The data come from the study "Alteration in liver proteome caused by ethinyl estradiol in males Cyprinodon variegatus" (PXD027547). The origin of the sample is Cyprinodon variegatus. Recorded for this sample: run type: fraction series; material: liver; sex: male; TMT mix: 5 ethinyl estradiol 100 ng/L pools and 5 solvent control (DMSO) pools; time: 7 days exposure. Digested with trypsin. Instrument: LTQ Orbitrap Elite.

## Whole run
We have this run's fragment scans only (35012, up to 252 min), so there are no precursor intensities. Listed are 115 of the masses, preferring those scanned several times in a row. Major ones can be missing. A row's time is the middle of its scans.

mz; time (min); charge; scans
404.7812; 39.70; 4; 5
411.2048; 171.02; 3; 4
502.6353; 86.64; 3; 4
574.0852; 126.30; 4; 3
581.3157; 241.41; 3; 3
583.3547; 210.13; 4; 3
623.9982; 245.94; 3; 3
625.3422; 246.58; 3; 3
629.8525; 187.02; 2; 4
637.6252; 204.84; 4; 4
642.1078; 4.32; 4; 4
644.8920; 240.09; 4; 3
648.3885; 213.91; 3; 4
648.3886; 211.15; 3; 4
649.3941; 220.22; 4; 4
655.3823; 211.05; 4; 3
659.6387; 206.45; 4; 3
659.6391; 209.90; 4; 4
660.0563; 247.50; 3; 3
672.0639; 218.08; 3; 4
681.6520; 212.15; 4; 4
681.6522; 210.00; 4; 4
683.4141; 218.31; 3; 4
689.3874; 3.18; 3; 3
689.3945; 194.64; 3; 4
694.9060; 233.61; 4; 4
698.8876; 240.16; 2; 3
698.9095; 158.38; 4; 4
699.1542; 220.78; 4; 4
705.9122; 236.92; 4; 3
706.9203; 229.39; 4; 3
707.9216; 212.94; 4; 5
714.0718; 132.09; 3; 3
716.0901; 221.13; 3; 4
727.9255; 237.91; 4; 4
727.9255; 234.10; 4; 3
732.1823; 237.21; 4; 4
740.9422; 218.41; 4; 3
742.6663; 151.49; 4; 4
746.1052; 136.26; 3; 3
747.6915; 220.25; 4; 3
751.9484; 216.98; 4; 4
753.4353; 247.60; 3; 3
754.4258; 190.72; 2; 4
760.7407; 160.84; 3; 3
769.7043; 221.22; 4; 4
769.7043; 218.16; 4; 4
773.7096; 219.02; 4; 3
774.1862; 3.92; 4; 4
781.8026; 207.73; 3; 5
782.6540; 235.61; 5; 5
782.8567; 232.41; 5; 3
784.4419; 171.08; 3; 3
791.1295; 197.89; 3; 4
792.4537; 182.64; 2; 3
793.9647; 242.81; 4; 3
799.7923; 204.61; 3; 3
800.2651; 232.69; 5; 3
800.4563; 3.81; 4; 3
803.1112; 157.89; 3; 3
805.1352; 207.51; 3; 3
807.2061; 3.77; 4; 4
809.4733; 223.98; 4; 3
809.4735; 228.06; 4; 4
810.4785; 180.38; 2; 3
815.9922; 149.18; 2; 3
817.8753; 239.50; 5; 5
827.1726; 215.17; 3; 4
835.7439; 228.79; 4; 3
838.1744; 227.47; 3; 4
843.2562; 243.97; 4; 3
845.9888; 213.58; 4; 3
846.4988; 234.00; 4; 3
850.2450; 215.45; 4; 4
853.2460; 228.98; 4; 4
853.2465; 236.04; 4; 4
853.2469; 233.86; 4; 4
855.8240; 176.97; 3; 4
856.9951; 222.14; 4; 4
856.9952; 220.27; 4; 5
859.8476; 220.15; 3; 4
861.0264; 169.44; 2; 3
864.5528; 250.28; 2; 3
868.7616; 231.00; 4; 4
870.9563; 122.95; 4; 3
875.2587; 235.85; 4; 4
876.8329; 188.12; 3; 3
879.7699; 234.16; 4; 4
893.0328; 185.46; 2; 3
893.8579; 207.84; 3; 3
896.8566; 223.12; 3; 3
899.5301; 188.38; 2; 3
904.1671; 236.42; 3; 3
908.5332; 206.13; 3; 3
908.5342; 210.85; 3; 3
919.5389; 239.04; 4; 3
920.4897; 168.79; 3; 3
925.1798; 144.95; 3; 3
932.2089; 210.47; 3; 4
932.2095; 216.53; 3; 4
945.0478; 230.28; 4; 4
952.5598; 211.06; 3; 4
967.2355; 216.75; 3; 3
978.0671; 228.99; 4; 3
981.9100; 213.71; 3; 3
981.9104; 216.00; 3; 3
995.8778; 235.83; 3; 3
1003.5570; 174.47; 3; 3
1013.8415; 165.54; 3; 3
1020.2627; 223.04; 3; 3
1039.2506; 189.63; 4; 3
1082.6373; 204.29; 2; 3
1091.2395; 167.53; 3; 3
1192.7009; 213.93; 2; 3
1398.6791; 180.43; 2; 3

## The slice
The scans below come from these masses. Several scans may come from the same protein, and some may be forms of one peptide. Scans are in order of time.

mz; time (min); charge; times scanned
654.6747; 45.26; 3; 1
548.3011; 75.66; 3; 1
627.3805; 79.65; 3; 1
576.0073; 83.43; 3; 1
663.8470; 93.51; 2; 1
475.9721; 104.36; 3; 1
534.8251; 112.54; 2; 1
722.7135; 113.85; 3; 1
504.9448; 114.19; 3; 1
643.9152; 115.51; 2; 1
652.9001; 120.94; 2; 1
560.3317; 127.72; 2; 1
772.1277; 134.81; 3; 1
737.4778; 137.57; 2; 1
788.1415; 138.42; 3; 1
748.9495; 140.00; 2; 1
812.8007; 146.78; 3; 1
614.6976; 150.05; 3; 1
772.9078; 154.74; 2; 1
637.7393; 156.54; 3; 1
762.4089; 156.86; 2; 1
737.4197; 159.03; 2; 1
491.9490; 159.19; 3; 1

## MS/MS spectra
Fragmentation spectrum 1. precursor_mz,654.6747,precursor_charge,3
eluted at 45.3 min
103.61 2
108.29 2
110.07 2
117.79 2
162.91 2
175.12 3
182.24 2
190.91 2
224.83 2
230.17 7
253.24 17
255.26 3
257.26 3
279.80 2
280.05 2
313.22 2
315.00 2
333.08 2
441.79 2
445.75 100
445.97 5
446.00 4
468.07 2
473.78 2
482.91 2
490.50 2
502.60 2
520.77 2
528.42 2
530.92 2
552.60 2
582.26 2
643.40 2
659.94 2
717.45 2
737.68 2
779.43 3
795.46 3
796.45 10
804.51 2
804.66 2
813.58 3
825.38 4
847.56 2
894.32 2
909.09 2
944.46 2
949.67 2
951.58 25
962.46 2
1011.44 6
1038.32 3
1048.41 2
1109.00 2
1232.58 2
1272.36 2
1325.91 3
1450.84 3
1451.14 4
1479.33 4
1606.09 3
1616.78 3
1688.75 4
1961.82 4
Sequence: (+229.16)-YSETDADPHNAK(+229.16)R
Estimated probability: 40%
Also possible: anything else [60%]
Assigned peaks: 110.07 H immonium; 175.12 y1; 230.17 intact tag; 717.45 y4; 825.38 b5; 951.58 y6; 1011.44 b7

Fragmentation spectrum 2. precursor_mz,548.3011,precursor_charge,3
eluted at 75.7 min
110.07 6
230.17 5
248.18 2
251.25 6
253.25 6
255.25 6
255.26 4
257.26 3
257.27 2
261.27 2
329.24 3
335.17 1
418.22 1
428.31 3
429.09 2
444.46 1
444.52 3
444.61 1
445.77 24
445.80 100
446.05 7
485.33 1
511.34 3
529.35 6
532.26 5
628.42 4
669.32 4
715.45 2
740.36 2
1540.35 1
Sequence: (+229.16)-VVTVSSTAHNWGR
Estimated probability: 99%
Assigned peaks: 110.07 H immonium; 230.17 intact tag; 329.24 b1; 335.17 y5++; 418.22 y3; 428.31 b2; 511.34 b3-H2O; 529.35 b3; 532.26 y4; 628.42 b4; 669.32 y5; 715.45 b5; 740.36 y6

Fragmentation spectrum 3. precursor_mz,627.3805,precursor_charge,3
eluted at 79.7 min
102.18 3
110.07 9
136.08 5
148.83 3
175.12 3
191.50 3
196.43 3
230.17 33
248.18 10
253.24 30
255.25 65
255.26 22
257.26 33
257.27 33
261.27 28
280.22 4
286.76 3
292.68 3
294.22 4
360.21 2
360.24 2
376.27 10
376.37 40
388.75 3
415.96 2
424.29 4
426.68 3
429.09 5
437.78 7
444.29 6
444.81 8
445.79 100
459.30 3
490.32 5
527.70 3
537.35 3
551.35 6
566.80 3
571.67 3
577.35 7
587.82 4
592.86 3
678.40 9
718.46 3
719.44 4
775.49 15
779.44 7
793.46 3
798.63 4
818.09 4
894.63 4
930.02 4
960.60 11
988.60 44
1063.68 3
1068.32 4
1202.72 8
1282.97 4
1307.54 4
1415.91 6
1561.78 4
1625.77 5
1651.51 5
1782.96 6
Sequence: (+229.16)-K(+229.16)MGVNLTTSNK(+229.16)
Estimated probability: 99%
Assigned peaks: 230.17 intact tag; 294.22 b1++; 376.27 y1; 437.78 b4++; 490.32 y2; 551.35 b6++; 577.35 y3; 592.86 b7-H2O++; 678.40 y4; 718.46 b2; 775.49 b3; 779.44 y5; 960.60 a5; 988.60 b5; 1202.72 b7

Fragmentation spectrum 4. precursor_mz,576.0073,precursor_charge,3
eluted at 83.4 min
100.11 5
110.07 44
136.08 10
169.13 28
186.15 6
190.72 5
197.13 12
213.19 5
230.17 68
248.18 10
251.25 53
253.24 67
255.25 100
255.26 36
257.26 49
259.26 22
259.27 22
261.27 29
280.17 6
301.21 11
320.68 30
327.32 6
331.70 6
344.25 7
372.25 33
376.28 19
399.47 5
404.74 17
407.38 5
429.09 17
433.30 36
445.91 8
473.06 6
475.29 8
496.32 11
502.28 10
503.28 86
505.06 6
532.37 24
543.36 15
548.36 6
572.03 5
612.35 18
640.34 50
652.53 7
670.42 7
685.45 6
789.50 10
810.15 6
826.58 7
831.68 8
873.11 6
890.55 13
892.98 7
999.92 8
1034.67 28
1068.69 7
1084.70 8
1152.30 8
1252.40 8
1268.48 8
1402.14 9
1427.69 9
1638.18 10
Sequence: (+229.16)-AAMHPVTSGLVGK(+229.16)
Estimated probability: 99%
Assigned peaks: 110.07 H immonium; 230.17 intact tag; 301.21 b1; 320.68 b4++; 344.25 a2; 372.25 b2; 376.28 y1; 433.30 y2; 475.29 a3; 503.28 b3; 532.37 y3; 612.35 a4; 640.34 b4; 685.45 y5-NH3; 789.50 y6; 890.55 y7

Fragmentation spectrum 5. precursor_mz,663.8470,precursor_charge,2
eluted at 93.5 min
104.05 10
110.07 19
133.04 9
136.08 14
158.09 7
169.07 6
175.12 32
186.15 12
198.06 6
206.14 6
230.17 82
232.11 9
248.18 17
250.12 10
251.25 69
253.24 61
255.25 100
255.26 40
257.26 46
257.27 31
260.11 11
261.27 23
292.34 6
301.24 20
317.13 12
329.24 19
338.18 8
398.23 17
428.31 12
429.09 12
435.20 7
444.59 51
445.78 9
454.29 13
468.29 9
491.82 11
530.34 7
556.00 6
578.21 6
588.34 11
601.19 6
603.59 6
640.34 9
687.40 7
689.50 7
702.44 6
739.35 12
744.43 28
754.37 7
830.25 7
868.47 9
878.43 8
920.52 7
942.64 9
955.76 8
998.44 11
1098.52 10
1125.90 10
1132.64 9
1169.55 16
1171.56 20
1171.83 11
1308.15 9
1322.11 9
Sequence: (+229.16)-VVC(+57.02)VGMNYR
Estimated probability: 99%
Assigned peaks: 104.05 M immonium; 133.04 C(cam) immonium; 136.08 Y immonium; 158.09 y1-NH3; 175.12 y1; 230.17 intact tag; 301.24 a1; 329.24 b1; 338.18 y2; 428.31 b2; 435.20 y3-NH3; 588.34 b3; 687.40 b4; 739.35 y6; 744.43 b5; 998.44 y8

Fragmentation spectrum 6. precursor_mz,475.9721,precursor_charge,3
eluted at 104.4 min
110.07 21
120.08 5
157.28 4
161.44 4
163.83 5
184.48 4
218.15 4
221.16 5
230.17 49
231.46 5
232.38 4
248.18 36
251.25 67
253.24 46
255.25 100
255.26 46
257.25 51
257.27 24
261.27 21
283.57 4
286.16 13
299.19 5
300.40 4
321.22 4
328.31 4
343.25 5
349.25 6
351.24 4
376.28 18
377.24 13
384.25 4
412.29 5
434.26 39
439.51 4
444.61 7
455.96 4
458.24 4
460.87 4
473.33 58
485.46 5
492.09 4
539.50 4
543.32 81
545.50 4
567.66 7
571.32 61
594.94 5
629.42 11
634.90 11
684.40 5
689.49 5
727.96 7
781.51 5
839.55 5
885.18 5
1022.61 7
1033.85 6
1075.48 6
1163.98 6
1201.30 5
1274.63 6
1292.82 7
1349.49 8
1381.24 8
Sequence: (+229.16)-FGHLIGVPK(+229.16)
Estimated probability: 99%
Assigned peaks: 110.07 H immonium; 120.08 F immonium; 230.17 intact tag; 286.16 b3++; 349.25 a1; 376.28 y1; 377.24 b1; 434.26 b2; 473.33 y2; 543.32 a3; 571.32 b3; 629.42 y4; 684.40 b4

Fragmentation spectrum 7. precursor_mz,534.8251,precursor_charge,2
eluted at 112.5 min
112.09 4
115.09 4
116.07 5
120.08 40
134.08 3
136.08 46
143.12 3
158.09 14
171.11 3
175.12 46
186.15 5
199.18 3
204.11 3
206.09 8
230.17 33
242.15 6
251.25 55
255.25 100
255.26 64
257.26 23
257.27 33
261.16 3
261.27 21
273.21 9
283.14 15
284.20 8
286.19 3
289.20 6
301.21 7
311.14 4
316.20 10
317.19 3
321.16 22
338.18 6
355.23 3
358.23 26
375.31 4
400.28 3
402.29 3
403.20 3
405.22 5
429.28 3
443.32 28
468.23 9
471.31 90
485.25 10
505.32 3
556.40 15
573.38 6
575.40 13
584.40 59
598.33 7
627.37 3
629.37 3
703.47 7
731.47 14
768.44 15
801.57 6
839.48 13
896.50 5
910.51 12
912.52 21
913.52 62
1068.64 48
Sequence: (+229.16)-AGLIFYR
Estimated probability: 98%
Assigned peaks: 112.09 R-NH3 immonium; 120.08 F immonium; 136.08 Y immonium; 143.12 internal-GL-CO; 158.09 y1-NH3; 171.11 internal-GL; 175.12 y1; 230.17 intact tag; 261.16 internal-IF; 273.21 a1; 283.14 internal-FY-CO; 284.20 internal-GLI; 301.21 b1; 311.14 internal-FY; 321.16 y2-NH3; 338.18 y2; 358.23 b2; 443.32 a3; 468.23 y3-NH3; 471.31 b3; 485.25 y3; 556.40 a4; 584.40 b4; 598.33 y4; 703.47 a5; 731.47 b5; 768.44 y6; 1068.64 precursor

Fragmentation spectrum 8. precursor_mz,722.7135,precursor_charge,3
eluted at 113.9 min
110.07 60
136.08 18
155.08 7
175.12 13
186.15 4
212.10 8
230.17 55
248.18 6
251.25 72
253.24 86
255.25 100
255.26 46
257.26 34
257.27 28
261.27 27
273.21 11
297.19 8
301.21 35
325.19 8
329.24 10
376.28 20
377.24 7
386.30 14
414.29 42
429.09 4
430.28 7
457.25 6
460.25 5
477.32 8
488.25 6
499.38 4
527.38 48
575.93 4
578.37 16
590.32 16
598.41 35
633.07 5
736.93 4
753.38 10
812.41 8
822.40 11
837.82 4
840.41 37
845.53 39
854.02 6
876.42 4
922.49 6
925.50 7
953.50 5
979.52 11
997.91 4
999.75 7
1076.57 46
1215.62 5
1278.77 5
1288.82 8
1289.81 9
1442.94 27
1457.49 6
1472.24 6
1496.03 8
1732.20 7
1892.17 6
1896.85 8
Sequence: (+229.16)-VTC(+57.02)YSLHPGGIYTELAR
Estimated probability: 99%
Assigned peaks: 110.07 H immonium; 136.08 Y immonium; 175.12 y1; 212.10 internal-PGG; 230.17 intact tag; 325.19 internal-PGGI; 329.24 b1; 430.28 b2; 488.25 internal-PGGIY; 590.32 b3; 753.38 b4; 812.41 a5; 822.40 b5-H2O; 840.41 b5; 922.49 y8; 925.50 a6; 953.50 b6; 979.52 y9; 1076.57 y10

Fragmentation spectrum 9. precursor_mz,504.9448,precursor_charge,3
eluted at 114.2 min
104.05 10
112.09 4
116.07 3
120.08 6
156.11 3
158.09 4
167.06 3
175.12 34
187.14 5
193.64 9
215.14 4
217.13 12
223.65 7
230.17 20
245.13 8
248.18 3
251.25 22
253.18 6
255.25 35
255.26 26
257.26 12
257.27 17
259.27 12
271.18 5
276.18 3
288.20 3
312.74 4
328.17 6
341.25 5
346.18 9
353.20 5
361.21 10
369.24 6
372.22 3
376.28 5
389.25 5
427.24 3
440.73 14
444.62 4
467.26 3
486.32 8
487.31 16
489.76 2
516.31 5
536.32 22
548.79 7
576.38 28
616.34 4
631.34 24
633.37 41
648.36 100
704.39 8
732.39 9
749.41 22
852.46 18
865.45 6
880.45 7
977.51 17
Sequence: (+229.16)-RFDTMPFTLR
Estimated probability: 99%
Assigned peaks: 104.05 M immonium; 112.09 R-NH3 immonium; 120.08 F immonium; 158.09 y1-NH3; 175.12 y1; 187.14 internal-TL-CO; 193.64 b1++; 215.14 internal-TL; 217.13 internal-PF-CO; 230.17 intact tag; 245.13 internal-PF; 271.18 y2-NH3; 288.20 y2; 328.17 internal-PFT-H2O; 346.18 internal-PFT; 372.22 y3-NH3; 389.25 y3; 440.73 b5++; 516.31 b2-NH3; 536.32 y4; 616.34 y5-NH3; 631.34 b3-NH3; 633.37 y5; 648.36 b3; 732.39 b4-NH3; 749.41 b4; 852.46 a5; 865.45 y7; 880.45 b5; 977.51 b6

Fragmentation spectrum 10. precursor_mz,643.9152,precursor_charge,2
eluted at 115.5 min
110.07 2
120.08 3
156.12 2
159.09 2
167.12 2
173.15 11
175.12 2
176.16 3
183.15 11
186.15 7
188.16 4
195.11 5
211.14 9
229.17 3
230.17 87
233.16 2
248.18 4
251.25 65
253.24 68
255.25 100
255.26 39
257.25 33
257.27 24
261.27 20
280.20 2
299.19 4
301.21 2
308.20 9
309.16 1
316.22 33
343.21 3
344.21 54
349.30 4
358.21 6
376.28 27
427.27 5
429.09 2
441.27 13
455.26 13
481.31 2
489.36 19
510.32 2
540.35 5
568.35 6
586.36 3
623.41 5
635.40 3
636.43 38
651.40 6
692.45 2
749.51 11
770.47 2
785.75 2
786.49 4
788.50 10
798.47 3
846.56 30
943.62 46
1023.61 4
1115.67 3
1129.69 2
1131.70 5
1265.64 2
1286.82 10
Sequence: (+229.16)-NPPIFLK(+229.16)
Estimated probability: 99%
Assigned peaks: 120.08 F immonium; 230.17 intact tag; 308.20 internal-PPI; 316.22 a1; 344.21 b1; 358.21 internal-PIF; 376.28 y1; 441.27 b2; 455.26 internal-PPIF; 489.36 y2; 510.32 a3; 568.35 internal-PPIFL; 623.41 a4; 635.40 precursor-NH3++; 636.43 y3; 651.40 b4; 749.51 y4; 770.47 a5; 798.47 b5; 846.56 y5; 943.62 y6; 1286.82 precursor

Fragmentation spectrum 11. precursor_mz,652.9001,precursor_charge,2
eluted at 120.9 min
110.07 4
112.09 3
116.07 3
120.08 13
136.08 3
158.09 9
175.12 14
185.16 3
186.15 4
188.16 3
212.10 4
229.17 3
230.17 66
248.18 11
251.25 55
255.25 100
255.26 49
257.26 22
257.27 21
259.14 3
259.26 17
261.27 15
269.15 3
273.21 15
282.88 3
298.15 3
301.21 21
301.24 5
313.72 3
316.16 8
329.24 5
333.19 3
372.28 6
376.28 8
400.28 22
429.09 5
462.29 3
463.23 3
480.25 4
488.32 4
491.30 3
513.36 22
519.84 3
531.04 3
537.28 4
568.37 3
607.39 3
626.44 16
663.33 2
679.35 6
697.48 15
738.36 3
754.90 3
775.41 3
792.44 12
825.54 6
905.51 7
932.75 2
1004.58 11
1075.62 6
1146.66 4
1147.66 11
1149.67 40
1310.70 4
Sequence: (+229.16)-AVILAAGFGTR
Estimated probability: 99%
Assigned peaks: 112.09 R-NH3 immonium; 120.08 F immonium; 158.09 y1-NH3; 175.12 y1; 230.17 intact tag; 259.14 y2-NH3; 269.15 y5++; 273.21 a1; 301.21 b1; 316.16 y3-NH3; 333.19 y3; 372.28 a2; 400.28 b2; 463.23 y4-NH3; 480.25 y4; 513.36 b3; 537.28 y5; 626.44 b4; 679.35 y7; 697.48 b5; 775.41 y8-NH3; 792.44 y8; 825.54 b7; 905.51 y9; 1004.58 y10

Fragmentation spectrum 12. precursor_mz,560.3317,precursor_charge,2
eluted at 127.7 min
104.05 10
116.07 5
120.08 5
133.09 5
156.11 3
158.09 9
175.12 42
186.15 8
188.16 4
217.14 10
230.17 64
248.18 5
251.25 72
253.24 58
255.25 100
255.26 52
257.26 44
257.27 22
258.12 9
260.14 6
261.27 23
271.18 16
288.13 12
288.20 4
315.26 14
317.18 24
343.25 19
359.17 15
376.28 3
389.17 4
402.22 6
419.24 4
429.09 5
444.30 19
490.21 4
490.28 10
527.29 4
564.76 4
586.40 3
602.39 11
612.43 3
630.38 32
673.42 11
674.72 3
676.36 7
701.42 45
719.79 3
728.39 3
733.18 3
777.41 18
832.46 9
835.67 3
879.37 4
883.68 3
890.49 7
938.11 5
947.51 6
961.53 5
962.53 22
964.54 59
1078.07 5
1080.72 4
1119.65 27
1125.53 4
Sequence: (+229.16)-ITWAMIR
Estimated probability: 99%
Assigned peaks: 104.05 M immonium; 158.09 y1-NH3; 175.12 y1; 230.17 intact tag; 271.18 y2-NH3; 288.20 y2; 315.26 a1; 343.25 b1; 359.17 internal-TWA; 389.17 internal-WAM; 402.22 y3-NH3; 419.24 y3; 444.30 b2; 490.21 internal-TWAM; 490.28 y4; 602.39 a3; 630.38 b3; 673.42 a4; 676.36 y5; 701.42 b4; 777.41 y6; 832.46 b5; 1119.65 precursor

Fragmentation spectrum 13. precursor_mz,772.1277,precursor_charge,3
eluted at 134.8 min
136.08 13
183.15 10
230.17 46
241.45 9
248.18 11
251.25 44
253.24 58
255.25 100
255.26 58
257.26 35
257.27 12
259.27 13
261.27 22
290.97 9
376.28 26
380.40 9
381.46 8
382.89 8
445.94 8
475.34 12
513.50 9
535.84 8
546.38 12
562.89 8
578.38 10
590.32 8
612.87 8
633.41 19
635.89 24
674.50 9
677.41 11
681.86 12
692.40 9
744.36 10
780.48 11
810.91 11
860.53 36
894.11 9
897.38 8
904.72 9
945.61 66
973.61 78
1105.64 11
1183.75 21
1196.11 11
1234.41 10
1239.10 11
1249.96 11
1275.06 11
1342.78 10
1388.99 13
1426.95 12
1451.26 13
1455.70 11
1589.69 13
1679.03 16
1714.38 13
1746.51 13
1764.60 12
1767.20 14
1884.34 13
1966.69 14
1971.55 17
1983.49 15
Sequence: (+229.16)-DK(+229.16)TGLPISTYFSAVK(+229.16)
Estimated probability: 99%
Assigned peaks: 136.08 Y immonium; 230.17 intact tag; 376.28 y1; 475.34 y2; 535.84 b6++; 546.38 y3; 633.41 y4; 635.89 b8++; 677.41 b9-H2O++; 780.48 y5; 860.53 b4; 945.61 a5; 973.61 b5; 1183.75 b7

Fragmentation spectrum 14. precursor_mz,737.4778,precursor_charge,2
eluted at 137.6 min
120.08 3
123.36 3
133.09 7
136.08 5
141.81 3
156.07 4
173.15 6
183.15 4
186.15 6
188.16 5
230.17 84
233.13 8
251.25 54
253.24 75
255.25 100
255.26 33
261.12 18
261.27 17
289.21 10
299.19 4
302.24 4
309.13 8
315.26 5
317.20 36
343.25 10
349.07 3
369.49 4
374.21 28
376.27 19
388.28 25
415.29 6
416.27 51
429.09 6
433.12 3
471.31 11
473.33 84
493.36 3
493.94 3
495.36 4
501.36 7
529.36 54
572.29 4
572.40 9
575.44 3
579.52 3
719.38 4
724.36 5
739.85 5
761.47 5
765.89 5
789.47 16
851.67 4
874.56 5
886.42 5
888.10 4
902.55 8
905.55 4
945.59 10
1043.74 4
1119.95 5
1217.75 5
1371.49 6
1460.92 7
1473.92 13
Sequence: (+229.16)-SVLPYLVPK(+229.16)
Estimated probability: 99%
Assigned peaks: 136.08 Y immonium; 230.17 intact tag; 289.21 a1; 317.20 b1; 374.21 internal-LPY; 376.27 y1; 388.28 a2; 416.27 b2; 473.33 y2; 501.36 a3; 529.36 b3; 572.40 y3; 761.47 a5; 789.47 b5; 874.56 a6; 902.55 b6; 945.59 y6

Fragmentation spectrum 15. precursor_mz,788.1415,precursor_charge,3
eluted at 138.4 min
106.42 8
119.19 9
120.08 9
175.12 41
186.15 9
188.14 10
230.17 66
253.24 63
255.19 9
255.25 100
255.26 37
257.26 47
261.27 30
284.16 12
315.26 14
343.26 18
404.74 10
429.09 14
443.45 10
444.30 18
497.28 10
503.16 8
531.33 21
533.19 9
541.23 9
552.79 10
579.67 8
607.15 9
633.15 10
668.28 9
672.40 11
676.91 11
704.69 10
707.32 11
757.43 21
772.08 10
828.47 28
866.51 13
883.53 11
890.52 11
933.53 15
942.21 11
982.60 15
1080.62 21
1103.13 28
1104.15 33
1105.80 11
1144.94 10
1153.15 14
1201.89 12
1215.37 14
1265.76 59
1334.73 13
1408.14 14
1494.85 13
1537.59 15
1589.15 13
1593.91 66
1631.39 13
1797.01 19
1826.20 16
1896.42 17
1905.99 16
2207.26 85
Sequence: (+229.16)-LTSPEALRPSVVNITGPLIR
Estimated probability: 99%
Assigned peaks: 175.12 y1; 230.17 intact tag; 284.16 internal-PSV; 315.26 a1; 343.26 b1; 444.30 b2; 531.33 b3; 757.43 b5; 828.47 b6; 866.51 y8-NH3; 883.53 y8; 982.60 y9; 1080.62 b8-NH3; 1265.76 y12; 1593.91 b13

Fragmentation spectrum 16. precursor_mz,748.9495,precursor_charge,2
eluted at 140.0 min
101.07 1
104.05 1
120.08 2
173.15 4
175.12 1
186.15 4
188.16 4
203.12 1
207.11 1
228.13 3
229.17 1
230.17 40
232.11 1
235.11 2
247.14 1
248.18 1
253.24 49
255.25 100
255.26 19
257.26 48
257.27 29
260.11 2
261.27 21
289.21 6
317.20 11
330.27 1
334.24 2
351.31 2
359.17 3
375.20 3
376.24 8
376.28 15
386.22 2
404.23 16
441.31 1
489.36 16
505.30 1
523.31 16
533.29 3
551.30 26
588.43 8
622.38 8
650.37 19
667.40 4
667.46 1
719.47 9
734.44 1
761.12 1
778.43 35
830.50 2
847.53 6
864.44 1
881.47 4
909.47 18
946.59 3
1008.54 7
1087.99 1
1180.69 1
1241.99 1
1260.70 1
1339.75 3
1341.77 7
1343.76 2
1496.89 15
Sequence: (+229.16)-SSFVQMVLK(+229.16)
Estimated probability: 99%
Assigned peaks: 101.07 Q immonium; 104.05 M immonium; 120.08 F immonium; 230.17 intact tag; 289.21 a1; 317.20 b1; 359.17 internal-VQM; 375.20 internal-FVQ; 376.24 a2; 376.28 y1; 386.22 b2-H2O; 404.23 b2; 489.36 y2; 523.31 a3; 533.29 b3-H2O; 551.30 b3; 588.43 y3; 622.38 a4; 650.37 b4; 719.47 y4; 778.43 b5; 830.50 y5-NH3; 847.53 y5; 881.47 a6; 909.47 b6; 1008.54 b7; 1180.69 y8; 1496.89 precursor

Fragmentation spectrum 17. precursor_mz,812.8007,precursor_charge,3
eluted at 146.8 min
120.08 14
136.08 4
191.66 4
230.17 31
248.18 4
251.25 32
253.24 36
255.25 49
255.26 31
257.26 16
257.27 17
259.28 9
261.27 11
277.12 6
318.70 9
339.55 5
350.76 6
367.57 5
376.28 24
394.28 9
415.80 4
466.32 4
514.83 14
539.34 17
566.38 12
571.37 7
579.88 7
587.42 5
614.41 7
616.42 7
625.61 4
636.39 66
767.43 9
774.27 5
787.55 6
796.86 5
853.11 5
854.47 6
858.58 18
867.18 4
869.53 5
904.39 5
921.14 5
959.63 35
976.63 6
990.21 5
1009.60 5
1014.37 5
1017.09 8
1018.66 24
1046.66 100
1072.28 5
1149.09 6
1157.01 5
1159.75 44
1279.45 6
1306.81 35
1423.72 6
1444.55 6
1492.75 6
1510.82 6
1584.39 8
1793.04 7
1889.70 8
Sequence: (+229.16)-K(+229.16)ISATSIFFESMPYK(+229.16)
Estimated probability: 99%
Assigned peaks: 120.08 F immonium; 136.08 Y immonium; 230.17 intact tag; 277.12 internal-FE; 318.70 y3++; 350.76 b2++; 376.28 y1; 394.28 b3++; 514.83 b6-H2O++; 539.34 y2; 571.37 b7-H2O++; 587.42 b1; 636.39 y3; 767.43 y4; 787.55 b3; 854.47 y5; 858.58 b4; 959.63 b5; 1018.66 a6; 1046.66 b6; 1159.75 b7; 1306.81 b8

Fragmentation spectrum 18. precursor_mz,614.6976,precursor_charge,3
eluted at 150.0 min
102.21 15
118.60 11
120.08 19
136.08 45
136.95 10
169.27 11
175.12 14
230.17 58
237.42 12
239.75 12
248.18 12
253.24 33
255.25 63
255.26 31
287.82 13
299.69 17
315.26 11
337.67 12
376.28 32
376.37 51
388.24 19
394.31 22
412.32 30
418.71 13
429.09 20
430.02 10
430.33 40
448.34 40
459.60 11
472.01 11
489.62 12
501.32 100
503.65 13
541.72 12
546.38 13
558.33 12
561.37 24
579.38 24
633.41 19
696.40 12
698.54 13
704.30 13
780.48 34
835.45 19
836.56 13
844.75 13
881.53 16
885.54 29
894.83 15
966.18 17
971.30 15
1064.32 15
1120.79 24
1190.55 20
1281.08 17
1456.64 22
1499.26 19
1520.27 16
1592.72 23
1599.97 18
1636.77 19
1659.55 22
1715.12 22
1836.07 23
Against scan 13, this peptide measures about 472.29 Da lighter. Shared peaks include scan 13's y1, y3, y4 and y5. Shifted by that mass: scan 13's b4 to 388.24 (b2 here), b5 to 501.32 (b3 here).
Sequence: (+229.16)-TGLPISTYFSAVK(+229.16)
Estimated probability: 99%
Assigned peaks: 120.08 F immonium; 136.08 Y immonium; 230.17 intact tag; 376.28 y1; 388.24 b2; 501.32 b3; 546.38 y3; 633.41 y4; 780.48 y5; 881.53 b7-H2O

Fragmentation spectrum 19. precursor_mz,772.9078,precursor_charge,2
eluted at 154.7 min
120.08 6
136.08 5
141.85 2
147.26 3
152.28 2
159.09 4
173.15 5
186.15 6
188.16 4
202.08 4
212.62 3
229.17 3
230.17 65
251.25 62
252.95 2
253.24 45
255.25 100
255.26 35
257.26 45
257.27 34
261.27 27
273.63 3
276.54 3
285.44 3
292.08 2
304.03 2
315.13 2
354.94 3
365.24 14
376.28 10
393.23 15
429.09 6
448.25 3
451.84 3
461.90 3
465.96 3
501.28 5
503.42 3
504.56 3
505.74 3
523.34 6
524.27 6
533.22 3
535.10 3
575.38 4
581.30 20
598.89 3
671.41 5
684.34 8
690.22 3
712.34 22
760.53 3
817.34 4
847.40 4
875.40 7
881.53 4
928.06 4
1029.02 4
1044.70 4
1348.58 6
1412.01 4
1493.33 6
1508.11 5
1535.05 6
Sequence: (+229.16)-YMGMYFFK(+229.16)
Estimated probability: 99%
Assigned peaks: 120.08 F immonium; 136.08 Y immonium; 230.17 intact tag; 365.24 a1; 376.28 y1; 393.23 b1; 523.34 y2; 524.27 b2; 581.30 b3; 684.34 a4; 712.34 b4; 875.40 b5

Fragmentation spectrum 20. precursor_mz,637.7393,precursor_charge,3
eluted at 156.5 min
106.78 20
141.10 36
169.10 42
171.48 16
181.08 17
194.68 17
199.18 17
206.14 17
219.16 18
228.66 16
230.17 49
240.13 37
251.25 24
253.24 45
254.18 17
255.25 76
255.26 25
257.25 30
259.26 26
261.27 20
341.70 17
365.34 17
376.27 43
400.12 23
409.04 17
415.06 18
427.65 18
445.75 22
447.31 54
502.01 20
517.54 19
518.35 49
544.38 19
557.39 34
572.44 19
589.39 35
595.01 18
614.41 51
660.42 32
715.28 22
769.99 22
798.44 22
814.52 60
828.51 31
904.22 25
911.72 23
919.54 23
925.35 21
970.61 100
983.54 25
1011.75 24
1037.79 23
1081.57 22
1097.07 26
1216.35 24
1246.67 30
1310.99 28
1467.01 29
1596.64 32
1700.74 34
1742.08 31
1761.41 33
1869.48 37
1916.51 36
Sequence: (+229.16)-TLLGLSVGLPAAAAAK(+229.16)
Estimated probability: 99%
Assigned peaks: 230.17 intact tag; 240.13 internal-PAA; 376.27 y1; 447.31 y2; 518.35 y3; 557.39 b3; 589.39 y4; 614.41 b4; 660.42 y5; 814.52 b6; 828.51 y7; 970.61 b8

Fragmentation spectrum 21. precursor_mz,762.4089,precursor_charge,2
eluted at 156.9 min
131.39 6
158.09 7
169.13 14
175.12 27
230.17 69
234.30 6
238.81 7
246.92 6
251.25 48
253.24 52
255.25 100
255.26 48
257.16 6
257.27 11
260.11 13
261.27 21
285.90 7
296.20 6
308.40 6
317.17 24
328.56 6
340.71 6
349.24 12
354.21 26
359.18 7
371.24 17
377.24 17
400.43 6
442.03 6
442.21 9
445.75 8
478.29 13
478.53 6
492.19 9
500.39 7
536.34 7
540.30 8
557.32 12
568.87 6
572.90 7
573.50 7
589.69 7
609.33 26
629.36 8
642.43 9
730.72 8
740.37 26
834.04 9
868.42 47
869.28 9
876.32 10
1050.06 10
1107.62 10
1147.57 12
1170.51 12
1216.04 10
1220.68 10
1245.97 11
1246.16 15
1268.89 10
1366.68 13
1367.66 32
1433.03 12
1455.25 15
Sequence: (+229.16)-FTMMQVWPVR
Estimated probability: 99%
Assigned peaks: 158.09 y1-NH3; 175.12 y1; 230.17 intact tag; 257.16 y2-NH3; 349.24 a1; 354.21 y3-NH3; 359.18 internal-MQV; 371.24 y3; 377.24 b1; 478.29 b2; 492.19 internal-TMMQ; 540.30 y4-NH3; 557.32 y4; 609.33 b3; 740.37 b4; 868.42 b5; 1147.57 y9

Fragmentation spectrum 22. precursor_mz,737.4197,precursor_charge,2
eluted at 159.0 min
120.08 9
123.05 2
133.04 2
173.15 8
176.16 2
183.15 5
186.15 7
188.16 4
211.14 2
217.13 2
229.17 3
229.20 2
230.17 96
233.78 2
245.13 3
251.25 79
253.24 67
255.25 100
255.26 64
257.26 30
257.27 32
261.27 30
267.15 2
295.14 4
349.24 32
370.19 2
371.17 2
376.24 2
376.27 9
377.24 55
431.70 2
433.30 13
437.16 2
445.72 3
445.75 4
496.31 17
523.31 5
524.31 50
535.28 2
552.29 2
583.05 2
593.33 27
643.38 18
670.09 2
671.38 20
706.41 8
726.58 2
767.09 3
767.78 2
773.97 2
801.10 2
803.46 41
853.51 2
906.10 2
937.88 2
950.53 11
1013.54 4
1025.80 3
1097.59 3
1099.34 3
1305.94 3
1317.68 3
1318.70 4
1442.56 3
Sequence: (+229.16)-FFFPLC(+57.02)GK(+229.16)
Estimated probability: 99%
Assigned peaks: 120.08 F immonium; 133.04 C(cam) immonium; 230.17 intact tag; 349.24 a1; 371.17 internal-PLC(+57.02); 376.27 y1; 377.24 b1; 433.30 y2; 496.31 a2; 524.31 b2; 593.33 y3; 643.38 a3; 671.38 b3; 706.41 y4; 803.46 y5; 950.53 y6; 1097.59 y7

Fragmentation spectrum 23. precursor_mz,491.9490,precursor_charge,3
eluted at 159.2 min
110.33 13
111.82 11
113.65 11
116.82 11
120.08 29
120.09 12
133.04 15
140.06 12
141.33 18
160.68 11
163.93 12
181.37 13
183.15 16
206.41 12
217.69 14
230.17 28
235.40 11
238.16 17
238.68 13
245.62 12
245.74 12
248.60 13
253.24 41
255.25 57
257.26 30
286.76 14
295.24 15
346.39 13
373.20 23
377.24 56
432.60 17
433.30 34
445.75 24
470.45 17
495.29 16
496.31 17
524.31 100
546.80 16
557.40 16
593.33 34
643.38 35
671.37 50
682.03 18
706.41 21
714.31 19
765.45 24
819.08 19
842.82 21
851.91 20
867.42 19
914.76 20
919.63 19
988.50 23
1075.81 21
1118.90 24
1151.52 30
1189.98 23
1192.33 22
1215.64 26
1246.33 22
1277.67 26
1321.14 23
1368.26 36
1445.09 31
Same neutral mass as scan 22, in a different charge state and at about the same time. The peaks in common include scan 22's b1, b2, b3, y2, y3 and y4.
Sequence: (+229.16)-FFFPLC(+57.02)GK(+229.16)
Estimated probability: 99%
Assigned peaks: 120.08 F immonium; 133.04 C(cam) immonium; 230.17 intact tag; 377.24 b1; 433.30 y2; 496.31 a2; 524.31 b2; 593.33 y3; 643.38 a3; 671.37 b3; 706.41 y4

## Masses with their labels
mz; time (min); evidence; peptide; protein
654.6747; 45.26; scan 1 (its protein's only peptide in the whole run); (+229.16)-YSETDADPHNAK(+229.16)R (only a guess); Stearoyl-CoA desaturase b (A0A3Q2D323), if the peptide is right (rests on one peptide)
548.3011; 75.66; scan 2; (+229.16)-VVTVSSTAHNWGR; Dehydrogenase/reductase (SDR family) member 13b.1 (A0A3Q2DP90)
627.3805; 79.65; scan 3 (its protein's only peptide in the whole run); (+229.16)-K(+229.16)MGVNLTTSNK(+229.16); Pyrroline-5-carboxylate reductase (A0A3Q2DE64) (rests on one peptide)
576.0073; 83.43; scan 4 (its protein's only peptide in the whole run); (+229.16)-AAMHPVTSGLVGK(+229.16); Leukotriene A(4) hydrolase (A0A3Q2DFS8) (rests on one peptide)
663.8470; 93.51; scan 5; (+229.16)-VVC(+57.02)VGMNYR; Fumarylacetoacetate hydrolase domain containing 2A (A0A3Q2FGK7)
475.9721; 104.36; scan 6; (+229.16)-FGHLIGVPK(+229.16); Zgc:136439 (A0A3Q2E7J9)
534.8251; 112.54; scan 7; (+229.16)-AGLIFYR; Serine hydroxymethyltransferase (A0A3Q2EBC7)
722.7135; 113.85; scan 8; (+229.16)-VTC(+57.02)YSLHPGGIYTELAR; Dehydrogenase/reductase (SDR family) member 13b.1 (A0A3Q2DP90)
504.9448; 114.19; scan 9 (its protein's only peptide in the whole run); (+229.16)-RFDTMPFTLR; Proliferation-associated 2G4, b (A0A3Q2CZB4) (rests on one peptide)
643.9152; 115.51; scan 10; (+229.16)-NPPIFLK(+229.16); Fumarylacetoacetate hydrolase domain containing 2A (A0A3Q2FGK7)
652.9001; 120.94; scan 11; (+229.16)-AVILAAGFGTR; Zgc:136439 (A0A3Q2E7J9)
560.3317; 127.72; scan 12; (+229.16)-ITWAMIR; H(+)-transporting two-sector ATPase (A0A3Q2EC50)
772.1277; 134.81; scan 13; (+229.16)-DK(+229.16)TGLPISTYFSAVK(+229.16); Probable glycerol kinase (A0A3Q2EC52)
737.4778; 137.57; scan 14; (+229.16)-SVLPYLVPK(+229.16); Stalled ribosome sensor GCN1-like HEAT repeats region domain-containing protein (A0A3Q2CXH6)
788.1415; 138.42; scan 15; (+229.16)-LTSPEALRPSVVNITGPLIR; Stalled ribosome sensor GCN1-like HEAT repeats region domain-containing protein (A0A3Q2CXH6)
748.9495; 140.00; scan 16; (+229.16)-SSFVQMVLK(+229.16); Dehydrogenase/reductase (SDR family) member 13b.1 (A0A3Q2DP90)
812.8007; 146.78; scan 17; (+229.16)-K(+229.16)ISATSIFFESMPYK(+229.16); Serine hydroxymethyltransferase (A0A3Q2EBC7)
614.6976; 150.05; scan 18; (+229.16)-TGLPISTYFSAVK(+229.16); Probable glycerol kinase (A0A3Q2EC52)
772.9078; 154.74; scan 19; (+229.16)-YMGMYFFK(+229.16); Dehydrogenase/reductase (SDR family) member 13b.1 (A0A3Q2DP90)
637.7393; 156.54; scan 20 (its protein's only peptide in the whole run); (+229.16)-TLLGLSVGLPAAAAAK(+229.16); AarF domain containing kinase 5 (A0A3Q2E5G7) (rests on one peptide)
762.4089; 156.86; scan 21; (+229.16)-FTMMQVWPVR; H(+)-transporting two-sector ATPase (A0A3Q2EC50)
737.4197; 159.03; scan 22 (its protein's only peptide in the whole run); (+229.16)-FFFPLC(+57.02)GK(+229.16); thiopurine S-methyltransferase (A0A3Q2DSM0) (rests on one peptide)
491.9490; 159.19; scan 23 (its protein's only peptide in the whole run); (+229.16)-FFFPLC(+57.02)GK(+229.16); thiopurine S-methyltransferase (A0A3Q2DSM0) (rests on one peptide)

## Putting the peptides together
- Scans 2, 8, 16 and 19: 4 peptides of Dehydrogenase/reductase (SDR family) member 13b.1 (A0A3Q2DP90). These scans cover residues 164-176, 224-240 and 243-259 of its 316 residues.
- Scans 5 and 10: 2 peptides of Fumarylacetoacetate hydrolase domain containing 2A (A0A3Q2FGK7). These scans cover residues 115-123 and 295-301 of its 321 residues.
- Scans 6 and 11: 2 peptides of Zgc:136439 (A0A3Q2E7J9). These scans cover residues 3-13 and 26-34 of its 274 residues.
- Scans 7 and 17: 2 peptides of Serine hydroxymethyltransferase (A0A3Q2EBC7). These scans cover residues 158-172 and 263-269 of its 482 residues.
- Scans 12 and 21: 2 peptides of H(+)-transporting two-sector ATPase (A0A3Q2EC50). These scans cover residues 203-212 and 565-571 of its 617 residues.
- Scans 13 and 18: 2 peptides of Probable glycerol kinase (A0A3Q2EC52). These scans cover residues 151-165 of its 564 residues.
- Scans 14 and 15: 2 peptides of Stalled ribosome sensor GCN1-like HEAT repeats region domain-containing protein (A0A3Q2CXH6). These scans cover residues 85-93 and 303-322 of its 352 residues.